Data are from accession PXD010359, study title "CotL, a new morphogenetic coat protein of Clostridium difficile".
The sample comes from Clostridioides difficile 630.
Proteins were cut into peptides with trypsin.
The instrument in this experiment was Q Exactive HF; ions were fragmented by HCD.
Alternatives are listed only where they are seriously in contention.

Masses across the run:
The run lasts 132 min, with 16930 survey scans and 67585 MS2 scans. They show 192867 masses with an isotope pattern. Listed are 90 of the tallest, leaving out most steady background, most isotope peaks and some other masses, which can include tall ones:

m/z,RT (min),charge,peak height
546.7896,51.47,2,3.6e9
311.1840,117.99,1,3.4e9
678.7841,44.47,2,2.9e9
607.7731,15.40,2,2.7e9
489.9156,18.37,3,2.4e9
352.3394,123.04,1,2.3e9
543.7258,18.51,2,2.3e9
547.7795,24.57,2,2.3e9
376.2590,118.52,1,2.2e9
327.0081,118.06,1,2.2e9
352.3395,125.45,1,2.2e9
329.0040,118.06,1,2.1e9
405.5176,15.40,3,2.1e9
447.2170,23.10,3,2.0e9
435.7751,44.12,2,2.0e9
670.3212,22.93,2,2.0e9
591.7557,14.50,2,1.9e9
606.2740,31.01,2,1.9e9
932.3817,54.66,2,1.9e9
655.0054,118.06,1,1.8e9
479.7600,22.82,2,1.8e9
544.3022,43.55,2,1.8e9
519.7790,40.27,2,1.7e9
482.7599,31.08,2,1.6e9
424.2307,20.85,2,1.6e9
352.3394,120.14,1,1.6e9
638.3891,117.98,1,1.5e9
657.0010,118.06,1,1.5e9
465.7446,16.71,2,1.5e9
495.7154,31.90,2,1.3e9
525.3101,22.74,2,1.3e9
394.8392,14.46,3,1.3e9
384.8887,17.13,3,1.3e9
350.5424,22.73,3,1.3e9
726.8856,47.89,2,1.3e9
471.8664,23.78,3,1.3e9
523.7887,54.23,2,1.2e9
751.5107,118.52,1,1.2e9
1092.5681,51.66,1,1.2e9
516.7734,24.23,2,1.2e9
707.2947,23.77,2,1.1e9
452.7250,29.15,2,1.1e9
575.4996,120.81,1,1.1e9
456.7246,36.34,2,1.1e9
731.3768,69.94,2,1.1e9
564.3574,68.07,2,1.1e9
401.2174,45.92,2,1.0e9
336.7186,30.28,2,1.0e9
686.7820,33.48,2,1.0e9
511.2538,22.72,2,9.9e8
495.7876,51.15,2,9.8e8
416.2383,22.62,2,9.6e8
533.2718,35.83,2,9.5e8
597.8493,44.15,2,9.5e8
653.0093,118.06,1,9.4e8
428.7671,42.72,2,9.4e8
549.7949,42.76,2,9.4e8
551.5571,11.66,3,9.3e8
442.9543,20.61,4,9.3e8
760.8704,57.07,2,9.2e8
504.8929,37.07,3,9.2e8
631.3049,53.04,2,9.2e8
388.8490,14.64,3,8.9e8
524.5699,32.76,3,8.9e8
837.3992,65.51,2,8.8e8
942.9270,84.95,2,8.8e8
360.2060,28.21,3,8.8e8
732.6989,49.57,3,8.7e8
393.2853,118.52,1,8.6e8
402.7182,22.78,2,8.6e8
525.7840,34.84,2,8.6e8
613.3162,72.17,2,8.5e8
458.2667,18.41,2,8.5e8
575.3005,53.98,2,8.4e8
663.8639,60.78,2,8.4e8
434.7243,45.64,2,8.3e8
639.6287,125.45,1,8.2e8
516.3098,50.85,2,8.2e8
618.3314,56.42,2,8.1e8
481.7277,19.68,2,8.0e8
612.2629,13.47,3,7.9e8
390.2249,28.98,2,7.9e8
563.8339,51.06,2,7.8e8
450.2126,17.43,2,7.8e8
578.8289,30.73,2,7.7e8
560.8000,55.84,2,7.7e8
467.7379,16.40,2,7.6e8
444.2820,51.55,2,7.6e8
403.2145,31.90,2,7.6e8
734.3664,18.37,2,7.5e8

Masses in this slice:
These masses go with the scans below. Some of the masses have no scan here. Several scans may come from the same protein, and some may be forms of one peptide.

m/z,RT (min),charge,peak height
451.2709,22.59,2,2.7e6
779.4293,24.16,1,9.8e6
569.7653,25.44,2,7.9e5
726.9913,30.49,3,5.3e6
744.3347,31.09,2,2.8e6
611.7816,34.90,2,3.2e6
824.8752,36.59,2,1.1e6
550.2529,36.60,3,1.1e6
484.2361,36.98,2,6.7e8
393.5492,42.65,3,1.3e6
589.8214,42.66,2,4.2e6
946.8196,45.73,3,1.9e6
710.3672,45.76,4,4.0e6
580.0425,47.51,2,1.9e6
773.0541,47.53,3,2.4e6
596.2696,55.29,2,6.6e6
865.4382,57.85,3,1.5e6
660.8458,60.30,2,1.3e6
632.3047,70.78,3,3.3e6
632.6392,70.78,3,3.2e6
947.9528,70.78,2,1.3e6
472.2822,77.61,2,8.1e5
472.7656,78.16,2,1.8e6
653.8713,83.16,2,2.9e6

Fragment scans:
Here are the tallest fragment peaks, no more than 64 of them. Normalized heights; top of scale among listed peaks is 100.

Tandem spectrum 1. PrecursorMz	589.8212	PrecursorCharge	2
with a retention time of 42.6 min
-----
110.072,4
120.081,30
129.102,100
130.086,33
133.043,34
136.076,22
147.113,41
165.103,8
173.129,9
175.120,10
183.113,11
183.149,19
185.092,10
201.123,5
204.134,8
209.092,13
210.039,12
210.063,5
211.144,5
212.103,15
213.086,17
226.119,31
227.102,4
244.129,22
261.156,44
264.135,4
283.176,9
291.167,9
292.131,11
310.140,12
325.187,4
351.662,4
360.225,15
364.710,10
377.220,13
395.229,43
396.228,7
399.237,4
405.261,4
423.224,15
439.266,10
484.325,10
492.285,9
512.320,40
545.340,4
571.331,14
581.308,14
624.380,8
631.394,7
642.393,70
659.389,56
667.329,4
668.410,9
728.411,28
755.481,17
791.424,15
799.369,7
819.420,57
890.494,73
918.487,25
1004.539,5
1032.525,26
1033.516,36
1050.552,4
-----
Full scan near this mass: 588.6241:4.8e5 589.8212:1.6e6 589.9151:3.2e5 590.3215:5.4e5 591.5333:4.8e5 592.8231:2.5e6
Identified fragments: 147.11: y1 | 261.16: y2 | 360.23: y3 | 667.33: y5 | 399.24: b3 | 512.32: b4 | 659.39: b5 | 819.42: b6 | 918.49: b7 | 1032.53: b8 | 129.10: y1-H2O | 130.09: y1-NH3 | 244.13: y2-NH3 | 484.33: a4 | 631.39: a5 | 791.42: a6 | 890.49: a7 | 1004.54: a8 | 581.31: prec-NH3++ | 120.08: immonium F | 133.04: immonium C(cam)
Candidate sequences:
  REIIFC[+57.0215]VNK (0.99)
Source protein: Sporulation protein (CD630_27170, Q183F0)

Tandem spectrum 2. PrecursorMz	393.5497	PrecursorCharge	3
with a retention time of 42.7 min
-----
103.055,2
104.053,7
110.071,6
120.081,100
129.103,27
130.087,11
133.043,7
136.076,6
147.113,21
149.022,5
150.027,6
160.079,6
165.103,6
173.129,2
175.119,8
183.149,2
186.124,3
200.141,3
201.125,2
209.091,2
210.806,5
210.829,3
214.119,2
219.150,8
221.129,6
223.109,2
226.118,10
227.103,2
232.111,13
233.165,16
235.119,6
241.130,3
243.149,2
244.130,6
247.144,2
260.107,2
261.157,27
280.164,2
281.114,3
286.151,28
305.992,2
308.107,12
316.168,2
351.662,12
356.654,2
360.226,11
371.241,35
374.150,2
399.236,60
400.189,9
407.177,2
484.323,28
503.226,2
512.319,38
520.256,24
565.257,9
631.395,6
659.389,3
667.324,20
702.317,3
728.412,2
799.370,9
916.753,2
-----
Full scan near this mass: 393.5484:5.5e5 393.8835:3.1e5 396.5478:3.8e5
The same neutral mass as scan 1, in a different charge state and at about the same time. The peaks in common include scan 1's b3, b4, b5, y1, y2, y3 and y5.
Identified fragments: 147.11: y1 | 261.16: y2 | 360.23: y3 | 520.26: y4 | 667.32: y5 | 286.15: b2 | 399.24: b3 | 512.32: b4 | 659.39: b5 | 129.10: y1-H2O | 130.09: y1-NH3 | 244.13: y2-NH3 | 503.23: y4-NH3 | 371.24: a3 | 484.32: a4 | 631.40: a5 | 186.12: internal-VN-CO | 214.12: internal-VN | 232.11: internal-C[+57.0215]V-CO | 260.11: internal-C[+57.0215]V | 308.11: internal-FC[+57.0215] | 374.15: internal-C[+57.0215]VN | 407.18: internal-FC[+57.0215]V | 120.08: immonium F | 133.04: immonium C(cam)
Candidate sequences:
  REIIFC[+57.0215]VNK (0.99)
Source protein: Sporulation protein (CD630_27170, Q183F0)

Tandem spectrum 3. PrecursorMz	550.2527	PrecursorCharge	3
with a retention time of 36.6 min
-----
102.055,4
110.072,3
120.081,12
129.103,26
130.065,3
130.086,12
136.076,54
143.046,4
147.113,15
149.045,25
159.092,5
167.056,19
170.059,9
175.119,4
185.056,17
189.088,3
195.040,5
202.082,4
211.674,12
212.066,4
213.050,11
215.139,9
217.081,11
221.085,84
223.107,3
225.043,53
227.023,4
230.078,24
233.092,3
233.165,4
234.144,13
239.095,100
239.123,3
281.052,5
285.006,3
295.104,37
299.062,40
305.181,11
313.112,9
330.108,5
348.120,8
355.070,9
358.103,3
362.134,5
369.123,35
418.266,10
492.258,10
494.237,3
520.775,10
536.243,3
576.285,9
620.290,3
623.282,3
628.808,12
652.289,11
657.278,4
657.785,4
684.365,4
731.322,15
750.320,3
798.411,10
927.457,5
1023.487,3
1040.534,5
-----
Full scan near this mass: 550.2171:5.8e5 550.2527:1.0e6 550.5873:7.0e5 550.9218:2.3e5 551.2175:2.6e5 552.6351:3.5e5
Identified fragments: 147.11: y1 | 234.14: y2 | 305.18: y3 | 418.27: y4 | 684.37: y6 | 798.41: y7 | 927.46: y8 | 1040.53: y9 | 520.78: y9++ | 628.81: y11++ | 230.08: b2 | 129.10: y1-H2O | 130.09: y1-NH3 | 576.29: y10-H2O++ | 620.29: y11-NH3++ | 212.07: b2-H2O | 213.05: b2-NH3 | 202.08: a2 | 494.24: internal-LENH | 102.06: immonium E | 110.07: immonium H | 136.08: immonium Y
Candidate sequences:
  DNYSELENHEIASK (0.99)
Source protein: Sporulation protein (CD630_27170, Q183F0)

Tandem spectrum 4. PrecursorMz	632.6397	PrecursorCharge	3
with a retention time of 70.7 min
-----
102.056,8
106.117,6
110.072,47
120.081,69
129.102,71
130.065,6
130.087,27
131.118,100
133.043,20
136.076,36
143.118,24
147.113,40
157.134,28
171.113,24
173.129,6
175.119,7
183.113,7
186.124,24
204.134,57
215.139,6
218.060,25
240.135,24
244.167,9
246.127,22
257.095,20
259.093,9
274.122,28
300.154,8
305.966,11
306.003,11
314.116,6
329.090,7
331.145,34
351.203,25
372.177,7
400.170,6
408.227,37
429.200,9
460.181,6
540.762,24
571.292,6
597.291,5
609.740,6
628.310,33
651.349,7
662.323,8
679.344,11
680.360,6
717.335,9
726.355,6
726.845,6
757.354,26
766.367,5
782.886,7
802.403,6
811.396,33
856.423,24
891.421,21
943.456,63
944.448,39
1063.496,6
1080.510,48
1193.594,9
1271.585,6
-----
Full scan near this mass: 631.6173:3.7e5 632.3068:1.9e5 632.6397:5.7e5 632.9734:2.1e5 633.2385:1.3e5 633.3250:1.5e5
Identified fragments: 147.11: y1 | 204.13: y2 | 351.20: y3 | 408.23: y4 | 571.29: y5 | 628.31: y6 | 757.35: y7 | 856.42: y8 | 943.46: y9 | 1080.51: y10 | 540.76: y10++ | 1193.59: y11 | 597.29: y11++ | 726.36: y13++ | 782.89: y14++ | 811.40: y15++ | 891.42: y16++ | 274.12: b2 | 331.15: b3 | 129.10: y1-H2O | 130.09: y1-NH3 | 186.12: y2-H2O | 1063.50: y10-NH3 | 717.34: y13-H2O++ | 802.40: y15-H2O++ | 246.13: a2 | 143.12: internal-GL-CO | 171.11: internal-GL | 218.06: internal-C[+57.0215]G | 259.09: internal-EE | 300.15: internal-GLE | 372.18: internal-LEE | 429.20: internal-GLEE | 102.06: immonium E | 110.07: immonium H | 120.08: immonium F | 133.04: immonium C(cam) | 136.08: immonium Y
Candidate sequences:
  LC[+57.0215]GLEELHSVEGYGFGK isolated at M+1 (0.99)
Source protein: Sporulation protein (CD630_27170, Q183F0)

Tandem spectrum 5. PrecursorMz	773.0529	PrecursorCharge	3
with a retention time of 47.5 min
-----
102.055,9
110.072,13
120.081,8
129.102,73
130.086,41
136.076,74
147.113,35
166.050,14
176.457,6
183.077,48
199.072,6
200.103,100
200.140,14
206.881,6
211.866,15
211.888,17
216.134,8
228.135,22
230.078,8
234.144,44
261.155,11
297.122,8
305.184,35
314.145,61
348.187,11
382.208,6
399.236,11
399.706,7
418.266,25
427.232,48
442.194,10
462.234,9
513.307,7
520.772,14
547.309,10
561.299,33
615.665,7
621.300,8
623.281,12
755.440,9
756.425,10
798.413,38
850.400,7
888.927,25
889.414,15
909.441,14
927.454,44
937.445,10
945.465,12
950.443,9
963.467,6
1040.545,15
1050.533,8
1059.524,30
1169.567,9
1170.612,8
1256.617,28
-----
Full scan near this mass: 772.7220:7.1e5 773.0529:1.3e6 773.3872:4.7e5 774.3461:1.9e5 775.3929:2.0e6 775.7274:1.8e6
Identified fragments: 147.11: y1 | 234.14: y2 | 305.18: y3 | 418.27: y4 | 547.31: y5 | 798.41: y7 | 399.71: y7++ | 927.45: y8 | 1040.55: y9 | 520.77: y9++ | 1169.57: y10 | 1256.62: y11 | 888.93: y15++ | 945.47: y16++ | 200.10: b2 | 314.15: b3 | 427.23: b4 | 129.10: y1-H2O | 130.09: y1-NH3 | 216.13: y2-H2O | 909.44: y8-H2O | 1050.53: y18-NH3++ | 183.08: b2-NH3 | 297.12: b3-NH3 | 399.24: a4 | 200.14: internal-NL-CO | 228.14: internal-NL | 230.08: internal-DN | 102.06: immonium E | 110.07: immonium H | 136.08: immonium Y
Candidate sequences:
  AQNLIKDNYSELENHEIASK isolated at M+1 (0.95)
Source protein: Sporulation protein (CD630_27170, Q183F0)

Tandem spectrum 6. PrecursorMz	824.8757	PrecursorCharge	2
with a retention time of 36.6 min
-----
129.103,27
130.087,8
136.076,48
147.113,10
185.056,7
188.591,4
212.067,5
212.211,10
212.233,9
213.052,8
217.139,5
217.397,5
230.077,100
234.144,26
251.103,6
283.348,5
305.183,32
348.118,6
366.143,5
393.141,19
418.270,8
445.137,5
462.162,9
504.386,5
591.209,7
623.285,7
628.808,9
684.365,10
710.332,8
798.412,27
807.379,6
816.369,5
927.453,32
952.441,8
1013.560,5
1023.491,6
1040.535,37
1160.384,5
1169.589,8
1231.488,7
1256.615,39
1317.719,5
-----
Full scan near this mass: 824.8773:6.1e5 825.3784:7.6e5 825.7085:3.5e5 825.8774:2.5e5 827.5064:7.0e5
The same neutral mass as scan 3, at another charge and at about the same time. Recurring here: scan 3's y2, y3, y4, y6, y7, y8, y9 and y11++.
Identified fragments: 147.11: y1 | 234.14: y2 | 305.18: y3 | 418.27: y4 | 684.37: y6 | 798.41: y7 | 927.45: y8 | 1040.54: y9 | 1169.59: y10 | 1256.62: y11 | 628.81: y11++ | 230.08: b2 | 393.14: b3 | 1231.49: b10 | 129.10: y1-H2O | 130.09: y1-NH3 | 212.07: b2-H2O | 213.05: b2-NH3 | 462.16: b4-H2O | 591.21: b5-H2O | 816.37: prec-NH3++ | 251.10: internal-YS | 136.08: immonium Y
Candidate sequences:
  DNYSELENHEIASK (0.99)
Source protein: Sporulation protein (CD630_27170, Q183F0)

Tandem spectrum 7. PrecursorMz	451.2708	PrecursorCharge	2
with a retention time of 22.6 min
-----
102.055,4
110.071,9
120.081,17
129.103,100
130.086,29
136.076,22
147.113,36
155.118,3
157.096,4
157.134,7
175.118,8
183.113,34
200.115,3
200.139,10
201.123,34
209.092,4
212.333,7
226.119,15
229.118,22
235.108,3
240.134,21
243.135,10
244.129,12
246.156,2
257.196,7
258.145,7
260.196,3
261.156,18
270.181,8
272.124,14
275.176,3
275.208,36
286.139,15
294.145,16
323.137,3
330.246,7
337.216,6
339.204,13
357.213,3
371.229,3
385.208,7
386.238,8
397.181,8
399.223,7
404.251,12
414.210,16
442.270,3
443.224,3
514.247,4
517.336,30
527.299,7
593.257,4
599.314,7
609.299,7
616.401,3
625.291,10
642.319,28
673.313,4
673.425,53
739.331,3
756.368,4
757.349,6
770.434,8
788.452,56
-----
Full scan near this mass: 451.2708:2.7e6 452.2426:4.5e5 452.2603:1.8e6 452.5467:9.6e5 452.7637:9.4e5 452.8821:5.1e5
Identified fragments: 147.11: y1 | 275.21: y2 | 404.25: y3 | 517.34: y4 | 616.40: y5 | 673.43: y6 | 337.22: y6++ | 788.45: y7 | 229.12: b2 | 286.14: b3 | 385.21: b4 | 129.10: y1-H2O | 130.09: y1-NH3 | 257.20: y2-H2O | 386.24: y3-H2O | 770.43: y7-H2O | 201.12: a2 | 258.15: a3 | 357.21: a4 | 442.27: prec-H2O++ | 157.10: internal-GV | 243.14: internal-LE | 270.18: internal-GVL | 272.12: internal-DGV | 371.23: internal-LEK | 399.22: internal-GVLE | 102.06: immonium E
Candidate sequences:
  LDGVLEKK (0.99)
Source protein: Sporulation protein (CD630_27170, Q183F0)

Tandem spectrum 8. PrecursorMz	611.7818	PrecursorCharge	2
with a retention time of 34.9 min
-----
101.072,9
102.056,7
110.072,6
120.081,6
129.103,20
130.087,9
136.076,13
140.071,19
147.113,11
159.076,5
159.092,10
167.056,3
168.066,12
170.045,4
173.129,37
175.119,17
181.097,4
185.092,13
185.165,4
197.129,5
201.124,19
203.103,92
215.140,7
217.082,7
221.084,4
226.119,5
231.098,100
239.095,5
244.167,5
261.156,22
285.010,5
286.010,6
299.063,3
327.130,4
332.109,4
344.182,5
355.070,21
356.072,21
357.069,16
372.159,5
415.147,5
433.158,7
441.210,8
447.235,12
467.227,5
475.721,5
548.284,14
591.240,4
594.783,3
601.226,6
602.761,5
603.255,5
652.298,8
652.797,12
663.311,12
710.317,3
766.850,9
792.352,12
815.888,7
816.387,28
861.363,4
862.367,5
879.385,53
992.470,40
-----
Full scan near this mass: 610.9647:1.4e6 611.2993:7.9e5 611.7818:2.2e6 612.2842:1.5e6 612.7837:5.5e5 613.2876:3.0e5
Identified fragments: 147.11: y1 | 261.16: y2 | 447.24: y3 | 548.28: y4 | 663.31: y5 | 792.35: y6 | 879.39: y7 | 992.47: y8 | 231.10: b2 | 344.18: b3 | 129.10: y1-H2O | 130.09: y1-NH3 | 862.37: y7-NH3 | 203.10: a2 | 173.13: internal-IS-CO | 201.12: internal-IS | 217.08: internal-SE | 332.11: internal-SED | 433.16: internal-SEDT | 102.06: immonium E | 159.09: immonium W
Candidate sequences:
  TEISEDTWNK (0.99)
Source protein: Sporulation protein (CD630_27170, Q183F0)

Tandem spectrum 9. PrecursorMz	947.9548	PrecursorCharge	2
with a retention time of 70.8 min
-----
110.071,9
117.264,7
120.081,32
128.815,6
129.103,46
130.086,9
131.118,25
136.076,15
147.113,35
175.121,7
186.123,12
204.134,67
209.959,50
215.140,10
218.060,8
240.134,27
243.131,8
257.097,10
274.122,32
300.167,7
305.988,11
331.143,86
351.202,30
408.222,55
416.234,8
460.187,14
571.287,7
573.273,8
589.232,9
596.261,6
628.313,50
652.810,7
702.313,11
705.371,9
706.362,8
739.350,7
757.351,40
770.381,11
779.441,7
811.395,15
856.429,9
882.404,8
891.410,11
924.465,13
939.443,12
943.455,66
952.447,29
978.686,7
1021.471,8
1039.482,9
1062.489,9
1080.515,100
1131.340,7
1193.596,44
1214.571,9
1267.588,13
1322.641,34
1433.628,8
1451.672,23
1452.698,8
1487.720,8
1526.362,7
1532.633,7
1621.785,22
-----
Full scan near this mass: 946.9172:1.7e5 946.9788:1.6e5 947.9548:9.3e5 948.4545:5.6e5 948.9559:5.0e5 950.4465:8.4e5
Identified fragments: 147.11: y1 | 204.13: y2 | 351.20: y3 | 408.22: y4 | 571.29: y5 | 628.31: y6 | 757.35: y7 | 856.43: y8 | 943.46: y9 | 1080.52: y10 | 1193.60: y11 | 1322.64: y12 | 1451.67: y13 | 1621.79: y15 | 811.40: y15++ | 891.41: y16++ | 274.12: b2 | 331.14: b3 | 573.27: b5 | 702.31: b6 | 952.45: b8 | 1039.48: b9 | 1267.59: b11 | 129.10: y1-H2O | 130.09: y1-NH3 | 186.12: y2-H2O | 739.35: y7-H2O | 1062.49: y10-H2O | 652.81: y12-H2O++ | 882.40: y16-H2O++ | 1021.47: b9-H2O | 924.47: a8 | 939.44: prec-NH3++ | 218.06: internal-C[+57.0215]G | 460.19: internal-C[+57.0215]GLE | 110.07: immonium H | 120.08: immonium F | 136.08: immonium Y
Candidate sequences:
  LC[+57.0215]GLEELHSVEGYGFGK (0.99)
Source protein: Sporulation protein (CD630_27170, Q183F0)

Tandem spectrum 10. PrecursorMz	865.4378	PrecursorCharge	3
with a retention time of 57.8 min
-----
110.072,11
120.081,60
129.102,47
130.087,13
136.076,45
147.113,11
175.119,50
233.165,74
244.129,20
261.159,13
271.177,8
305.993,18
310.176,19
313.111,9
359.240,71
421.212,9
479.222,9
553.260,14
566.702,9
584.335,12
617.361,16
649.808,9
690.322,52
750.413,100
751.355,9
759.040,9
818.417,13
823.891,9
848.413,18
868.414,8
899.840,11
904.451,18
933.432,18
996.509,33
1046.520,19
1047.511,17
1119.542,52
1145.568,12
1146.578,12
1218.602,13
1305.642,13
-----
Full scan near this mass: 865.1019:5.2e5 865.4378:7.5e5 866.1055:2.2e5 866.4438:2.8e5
Identified fragments: 147.11: y1 | 310.18: y2 | 553.26: y4 | 690.32: y5 | 904.45: y7 | 1119.54: y9 | 1218.60: y10 | 1305.64: y11 | 261.16: b2 | 617.36: b5 | 129.10: y1-H2O | 130.09: y1-NH3 | 421.21: y3-H2O | 244.13: b4-NH3++ | 233.17: a2 | 110.07: immonium H | 120.08: immonium F | 136.08: immonium Y
Candidate sequences:
  FIDKLNSLNNESVSQTIHNEYK isolated at M+1 (0.85)
Source protein: Sporulation protein (CD630_27170, Q183F0)

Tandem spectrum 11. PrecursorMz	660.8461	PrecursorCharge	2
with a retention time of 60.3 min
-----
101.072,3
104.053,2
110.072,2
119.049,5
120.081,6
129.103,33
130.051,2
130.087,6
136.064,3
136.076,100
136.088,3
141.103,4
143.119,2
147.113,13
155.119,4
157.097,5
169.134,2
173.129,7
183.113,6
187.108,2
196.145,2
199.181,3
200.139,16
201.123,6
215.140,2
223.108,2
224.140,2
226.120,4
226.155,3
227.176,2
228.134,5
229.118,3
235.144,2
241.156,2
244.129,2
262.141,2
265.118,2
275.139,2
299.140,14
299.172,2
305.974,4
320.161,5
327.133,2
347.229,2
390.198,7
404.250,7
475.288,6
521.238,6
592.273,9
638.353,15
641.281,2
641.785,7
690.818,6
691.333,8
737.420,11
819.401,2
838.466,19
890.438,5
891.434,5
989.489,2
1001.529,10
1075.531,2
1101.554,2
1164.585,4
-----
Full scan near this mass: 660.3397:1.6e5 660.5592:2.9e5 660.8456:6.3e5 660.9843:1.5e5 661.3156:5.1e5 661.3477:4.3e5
Identified fragments: 147.11: y1 | 347.23: y3 | 404.25: y4 | 475.29: y5 | 638.35: y6 | 737.42: y7 | 838.47: y8 | 1001.53: y9 | 1164.59: y10 | 157.10: b2 | 320.16: b3 | 130.09: y1-NH3 | 129.10: a2 | 173.13: internal-TV-CO | 183.11: internal-TV-H2O | 201.12: internal-TV | 265.12: internal-YT | 299.14: internal-YY-CO | 327.13: internal-YY | 136.08: immonium Y
Candidate sequences:
  GVYYTVYAGSLK (0.99)
Source protein: Sporulation protein (CD630_27170, Q183F0)

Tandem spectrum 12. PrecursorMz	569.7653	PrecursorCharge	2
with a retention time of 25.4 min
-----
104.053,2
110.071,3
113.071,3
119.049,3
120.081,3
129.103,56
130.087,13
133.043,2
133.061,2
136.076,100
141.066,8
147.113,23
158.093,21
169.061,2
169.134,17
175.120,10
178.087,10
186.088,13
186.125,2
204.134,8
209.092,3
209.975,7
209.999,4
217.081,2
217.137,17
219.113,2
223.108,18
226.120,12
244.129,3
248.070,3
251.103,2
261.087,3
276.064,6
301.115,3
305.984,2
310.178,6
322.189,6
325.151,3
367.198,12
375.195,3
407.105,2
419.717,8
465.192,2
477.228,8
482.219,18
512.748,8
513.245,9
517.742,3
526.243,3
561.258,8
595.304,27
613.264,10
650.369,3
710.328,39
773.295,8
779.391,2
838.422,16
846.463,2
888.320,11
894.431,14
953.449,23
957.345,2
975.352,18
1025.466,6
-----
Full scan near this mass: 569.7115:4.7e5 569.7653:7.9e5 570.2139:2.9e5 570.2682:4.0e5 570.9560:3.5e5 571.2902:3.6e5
Identified fragments: 175.12: y1 | 322.19: y2 | 482.22: y3 | 595.30: y4 | 710.33: y5 | 838.42: y6 | 419.72: y6++ | 953.45: y7 | 477.23: y7++ | 512.75: y8++ | 186.09: b2 | 301.12: b3 | 465.19: y3-NH3 | 169.06: b2-NH3 | 158.09: a2 | 561.26: prec-NH3++ | 120.08: immonium F | 133.04: immonium C(cam)
Candidate sequences:
  NADKDIC[+57.0215]FR (0.90)
Source protein: Sporulation protein (CD630_27170, Q183F0)
Probable co-eluting peptide: YSDC[+57.0215]MDYGK, 2+, precursor 569.71. Ions: 147.11: y1 | 204.13: y2 | 251.10: b2 | 367.20: y3 | 613.26: y5 | 773.30: y6 | 888.32: y7 | 975.35: y8

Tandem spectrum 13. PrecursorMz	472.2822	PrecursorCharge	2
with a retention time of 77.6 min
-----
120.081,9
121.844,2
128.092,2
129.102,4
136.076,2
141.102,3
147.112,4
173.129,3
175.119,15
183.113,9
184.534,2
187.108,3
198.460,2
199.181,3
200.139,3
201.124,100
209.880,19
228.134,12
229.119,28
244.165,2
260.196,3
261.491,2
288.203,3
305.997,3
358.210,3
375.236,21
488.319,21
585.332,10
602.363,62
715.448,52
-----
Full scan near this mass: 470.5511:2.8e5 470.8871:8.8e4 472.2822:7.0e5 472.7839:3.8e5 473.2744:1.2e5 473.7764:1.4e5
Identified fragments: 175.12: y1 | 288.20: y2 | 375.24: y3 | 488.32: y4 | 602.36: y5 | 715.45: y6 | 229.12: b2 | 358.21: y3-NH3 | 585.33: y5-NH3 | 201.12: a2 | 200.14: internal-LN-CO | 228.13: internal-LN
Candidate sequences:
  DLLNISLR (0.99)
Source protein: Sporulation protein (CD630_27170, Q183F0)

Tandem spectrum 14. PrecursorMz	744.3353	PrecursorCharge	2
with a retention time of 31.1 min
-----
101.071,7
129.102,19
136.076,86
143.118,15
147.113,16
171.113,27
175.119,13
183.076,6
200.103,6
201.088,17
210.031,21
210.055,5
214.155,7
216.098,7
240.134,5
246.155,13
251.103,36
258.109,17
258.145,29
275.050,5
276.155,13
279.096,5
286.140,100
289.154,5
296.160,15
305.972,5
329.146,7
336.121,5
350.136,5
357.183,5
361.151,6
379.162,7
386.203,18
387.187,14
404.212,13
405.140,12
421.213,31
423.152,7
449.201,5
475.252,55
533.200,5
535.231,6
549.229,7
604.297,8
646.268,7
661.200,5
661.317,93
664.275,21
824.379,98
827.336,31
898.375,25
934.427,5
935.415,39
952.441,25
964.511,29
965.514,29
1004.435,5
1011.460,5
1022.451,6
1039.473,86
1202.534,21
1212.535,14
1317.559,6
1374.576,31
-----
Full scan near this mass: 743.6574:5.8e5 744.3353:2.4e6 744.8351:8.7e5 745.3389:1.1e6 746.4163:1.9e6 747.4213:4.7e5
Identified fragments: 147.11: y1 | 276.16: y2 | 404.21: y3 | 475.25: y4 | 604.30: y5 | 661.32: y6 | 824.38: y7 | 952.44: y8 | 1039.47: y9 | 1202.53: y10 | 1317.56: y11 | 1374.58: y12 | 171.11: b2 | 286.14: b3 | 449.20: b4 | 129.10: y1-H2O | 386.20: y3-H2O | 387.19: y3-NH3 | 934.43: y8-H2O | 935.42: y8-NH3 | 1022.45: y9-NH3 | 143.12: a2 | 258.15: a3 | 183.08: internal-EA-H2O | 200.10: internal-AQ | 201.09: internal-EA | 216.10: internal-SQ | 251.10: internal-YS | 258.11: internal-QE | 279.10: internal-DY | 329.15: internal-EAQ | 336.12: internal-GDY | 350.14: internal-YGE | 361.15: internal-YSQ-H2O | 379.16: internal-YSQ | 423.15: internal-GDYS | 101.07: immonium Q | 136.08: immonium Y
Candidate sequences:
  IGDYSQYGEAQEK (0.99)
Source protein: Sporulation protein (CD630_27170, Q183F0)

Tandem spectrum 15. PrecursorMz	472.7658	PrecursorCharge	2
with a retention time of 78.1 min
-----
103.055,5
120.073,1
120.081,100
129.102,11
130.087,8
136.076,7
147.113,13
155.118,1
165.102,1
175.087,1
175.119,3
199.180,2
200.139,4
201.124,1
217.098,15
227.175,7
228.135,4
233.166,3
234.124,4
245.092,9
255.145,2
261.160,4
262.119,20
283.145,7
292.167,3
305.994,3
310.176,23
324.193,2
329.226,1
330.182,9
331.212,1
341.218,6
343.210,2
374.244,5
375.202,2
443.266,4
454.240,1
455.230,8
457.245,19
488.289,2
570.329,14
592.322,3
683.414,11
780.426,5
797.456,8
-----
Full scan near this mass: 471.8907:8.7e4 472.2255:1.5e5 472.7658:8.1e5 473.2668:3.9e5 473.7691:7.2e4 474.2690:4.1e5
Identified fragments: 147.11: y1 | 310.18: y2 | 457.25: y3 | 570.33: y4 | 683.41: y5 | 797.46: y6 | 262.12: b2 | 375.20: b3 | 488.29: b4 | 129.10: y1-H2O | 130.09: y1-NH3 | 292.17: y2-H2O | 780.43: y6-NH3 | 245.09: b2-NH3 | 234.12: a2 | 199.18: internal-IL-CO | 200.14: internal-NI-CO | 227.18: internal-IL | 228.14: internal-NI | 233.17: internal-LF-CO | 261.16: internal-LF | 341.22: internal-NIL | 374.24: internal-ILF | 120.08: immonium F | 136.08: immonium Y
Candidate sequences:
  FNILFYK (0.99)
Source protein: Sporulation protein (CD630_27170, Q183F0)

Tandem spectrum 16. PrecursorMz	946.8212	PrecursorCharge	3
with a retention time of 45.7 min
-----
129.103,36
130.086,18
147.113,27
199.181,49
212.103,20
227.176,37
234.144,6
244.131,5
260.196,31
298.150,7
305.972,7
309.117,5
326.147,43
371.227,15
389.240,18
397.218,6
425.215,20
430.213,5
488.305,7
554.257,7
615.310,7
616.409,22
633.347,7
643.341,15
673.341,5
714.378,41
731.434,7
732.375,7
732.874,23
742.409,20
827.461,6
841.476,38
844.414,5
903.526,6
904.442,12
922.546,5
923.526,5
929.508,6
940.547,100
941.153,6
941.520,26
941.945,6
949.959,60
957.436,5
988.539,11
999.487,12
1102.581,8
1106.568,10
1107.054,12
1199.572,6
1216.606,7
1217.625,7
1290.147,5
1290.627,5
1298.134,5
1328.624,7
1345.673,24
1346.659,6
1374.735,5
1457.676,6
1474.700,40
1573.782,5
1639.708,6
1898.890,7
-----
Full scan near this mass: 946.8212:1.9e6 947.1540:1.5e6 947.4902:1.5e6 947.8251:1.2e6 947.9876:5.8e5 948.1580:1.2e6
Identified fragments: 147.11: y1 | 260.20: y2 | 389.24: y3 | 488.31: y4 | 616.41: y5 | 731.43: y6 | 988.54: y8 | 1102.58: y9 | 1216.61: y10 | 1345.67: y11 | 673.34: y11++ | 1474.70: y12 | 1573.78: y13 | 844.41: y14++ | 1898.89: y16 | 949.96: y16++ | 999.49: y17++ | 227.18: b2 | 742.41: b7 | 841.48: b8 | 940.55: b9 | 633.35: b12++ | 1290.15: b23++ | 1346.66: b24++ | 129.10: y1-H2O | 130.09: y1-NH3 | 371.23: y3-H2O | 1199.57: y10-NH3 | 1328.62: y11-NH3 | 1457.68: y12-NH3 | 1298.13: y23-NH3++ | 922.55: b9-H2O | 923.53: b9-NH3 | 199.18: a2 | 941.15: prec-NH3+++ | 212.10: internal-PN | 244.13: internal-KD | 326.15: internal-PNN | 425.22: internal-VPNN | 554.26: internal-PNNVE
Candidate sequences:
  ILASNKDVVPNNVEENNEQDKVEIK (0.99)
Source protein: Sporulation protein (CD630_27170, Q183F0)

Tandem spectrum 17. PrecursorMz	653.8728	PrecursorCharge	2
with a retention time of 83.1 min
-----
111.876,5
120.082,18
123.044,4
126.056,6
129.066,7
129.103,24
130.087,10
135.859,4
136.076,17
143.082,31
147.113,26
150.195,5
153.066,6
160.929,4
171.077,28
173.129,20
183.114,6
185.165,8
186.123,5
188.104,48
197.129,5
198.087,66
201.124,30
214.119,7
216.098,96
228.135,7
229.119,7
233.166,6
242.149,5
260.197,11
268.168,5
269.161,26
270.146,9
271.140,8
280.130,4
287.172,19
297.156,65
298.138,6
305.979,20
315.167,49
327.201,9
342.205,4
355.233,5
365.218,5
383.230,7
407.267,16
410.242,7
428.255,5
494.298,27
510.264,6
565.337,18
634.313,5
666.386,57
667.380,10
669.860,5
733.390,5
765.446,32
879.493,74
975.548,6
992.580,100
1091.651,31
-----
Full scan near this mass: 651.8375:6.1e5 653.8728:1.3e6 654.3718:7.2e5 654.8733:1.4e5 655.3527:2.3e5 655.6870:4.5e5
Identified fragments: 147.11: y1 | 260.20: y2 | 407.27: y3 | 494.30: y4 | 565.34: y5 | 666.39: y6 | 765.45: y7 | 383.23: y7++ | 879.49: y8 | 992.58: y9 | 1091.65: y10 | 216.10: b2 | 315.17: b3 | 428.26: b4 | 129.10: y1-H2O | 130.09: y1-NH3 | 975.55: y9-NH3 | 198.09: b2-H2O | 297.16: b3-H2O | 298.14: b3-NH3 | 410.24: b4-H2O | 188.10: a2 | 287.17: a3 | 173.13: internal-TV-CO | 183.11: internal-TV-H2O | 186.12: internal-NV-CO | 201.12: internal-TV | 214.12: internal-NV | 228.14: internal-LN | 327.20: internal-VLN | 120.08: immonium F
Candidate sequences:
  NTVLNVTASFLK (0.99)
Source protein: Sporulation protein (CD630_27170, Q183F0)

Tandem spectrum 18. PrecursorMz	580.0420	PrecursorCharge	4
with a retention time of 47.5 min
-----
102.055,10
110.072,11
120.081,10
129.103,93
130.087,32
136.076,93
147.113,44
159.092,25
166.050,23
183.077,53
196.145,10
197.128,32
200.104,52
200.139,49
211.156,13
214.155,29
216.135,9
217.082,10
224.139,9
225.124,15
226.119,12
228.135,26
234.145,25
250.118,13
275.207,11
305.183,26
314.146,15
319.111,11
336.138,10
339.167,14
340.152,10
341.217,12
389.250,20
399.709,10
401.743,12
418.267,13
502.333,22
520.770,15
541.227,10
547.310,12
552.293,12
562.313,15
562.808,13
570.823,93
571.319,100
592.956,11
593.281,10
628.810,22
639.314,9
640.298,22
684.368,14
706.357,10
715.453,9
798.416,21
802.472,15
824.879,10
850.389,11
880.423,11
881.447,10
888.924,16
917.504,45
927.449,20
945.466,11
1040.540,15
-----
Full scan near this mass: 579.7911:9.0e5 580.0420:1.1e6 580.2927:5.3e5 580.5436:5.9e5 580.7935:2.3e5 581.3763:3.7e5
Identified fragments: 147.11: y1 | 234.15: y2 | 305.18: y3 | 418.27: y4 | 547.31: y5 | 684.37: y6 | 798.42: y7 | 399.71: y7++ | 927.45: y8 | 1040.54: y9 | 520.77: y9++ | 628.81: y11++ | 824.88: y14++ | 888.92: y15++ | 592.96: y15+++ | 945.47: y16++ | 706.36: y18+++ | 200.10: b2 | 314.15: b3 | 129.10: y1-H2O | 130.09: y1-NH3 | 216.14: y2-H2O | 880.42: y15-NH3++ | 183.08: b2-NH3 | 341.22: internal-NLI | 102.06: immonium E | 110.07: immonium H | 136.08: immonium Y
Candidate sequences:
  AQNLIKDNYSELENHEIASK isolated at M+1 (0.99)
Source protein: Sporulation protein (CD630_27170, Q183F0)

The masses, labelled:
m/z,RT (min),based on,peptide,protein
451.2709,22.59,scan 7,LDGVLEKK,Sporulation protein (Q183F0)
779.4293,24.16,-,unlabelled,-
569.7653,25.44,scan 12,NADKDIC[+57.0215]FR,Sporulation protein (Q183F0)
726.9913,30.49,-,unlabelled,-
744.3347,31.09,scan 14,IGDYSQYGEAQEK,Sporulation protein (Q183F0)
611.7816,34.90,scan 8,TEISEDTWNK,Sporulation protein (Q183F0)
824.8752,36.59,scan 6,DNYSELENHEIASK,Sporulation protein (Q183F0)
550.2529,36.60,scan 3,DNYSELENHEIASK,Sporulation protein (Q183F0)
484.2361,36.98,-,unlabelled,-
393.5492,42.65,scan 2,REIIFC[+57.0215]VNK,Sporulation protein (Q183F0)
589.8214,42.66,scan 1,REIIFC[+57.0215]VNK,Sporulation protein (Q183F0)
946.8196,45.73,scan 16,ILASNKDVVPNNVEENNEQDKVEIK,Sporulation protein (Q183F0)
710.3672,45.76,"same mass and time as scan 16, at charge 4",ILASNKDVVPNNVEENNEQDKVEIK,Sporulation protein (Q183F0)
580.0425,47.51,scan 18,AQNLIKDNYSELENHEIASK isolated at M+1,Sporulation protein (Q183F0)
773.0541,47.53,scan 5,AQNLIKDNYSELENHEIASK isolated at M+1,Sporulation protein (Q183F0)
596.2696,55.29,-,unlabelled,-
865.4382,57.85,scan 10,FIDKLNSLNNESVSQTIHNEYK isolated at M+1,Sporulation protein (Q183F0)
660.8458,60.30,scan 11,GVYYTVYAGSLK,Sporulation protein (Q183F0)
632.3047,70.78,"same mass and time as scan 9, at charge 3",LC[+57.0215]GLEELHSVEGYGFGK,Sporulation protein (Q183F0)
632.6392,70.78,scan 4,LC[+57.0215]GLEELHSVEGYGFGK isolated at M+1,Sporulation protein (Q183F0)
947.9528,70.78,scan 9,LC[+57.0215]GLEELHSVEGYGFGK,Sporulation protein (Q183F0)
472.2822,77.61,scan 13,DLLNISLR,Sporulation protein (Q183F0)
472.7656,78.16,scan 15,FNILFYK,Sporulation protein (Q183F0)
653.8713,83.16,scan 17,NTVLNVTASFLK,Sporulation protein (Q183F0)

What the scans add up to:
- Scans 1, 2, 3, 4, 5, 6, 7, 8, 9, 10, 11, 12, 13, 14, 15, 16, 17 and 18: 14 peptides of Sporulation protein (CD630_27170, Q183F0). These scans cover residues 12-23, 32-39, 56-62, 148-155, 181-214, 255-276, 278-294, 347-376, 395-403, 718-729 and 761-773 of its 847 residues.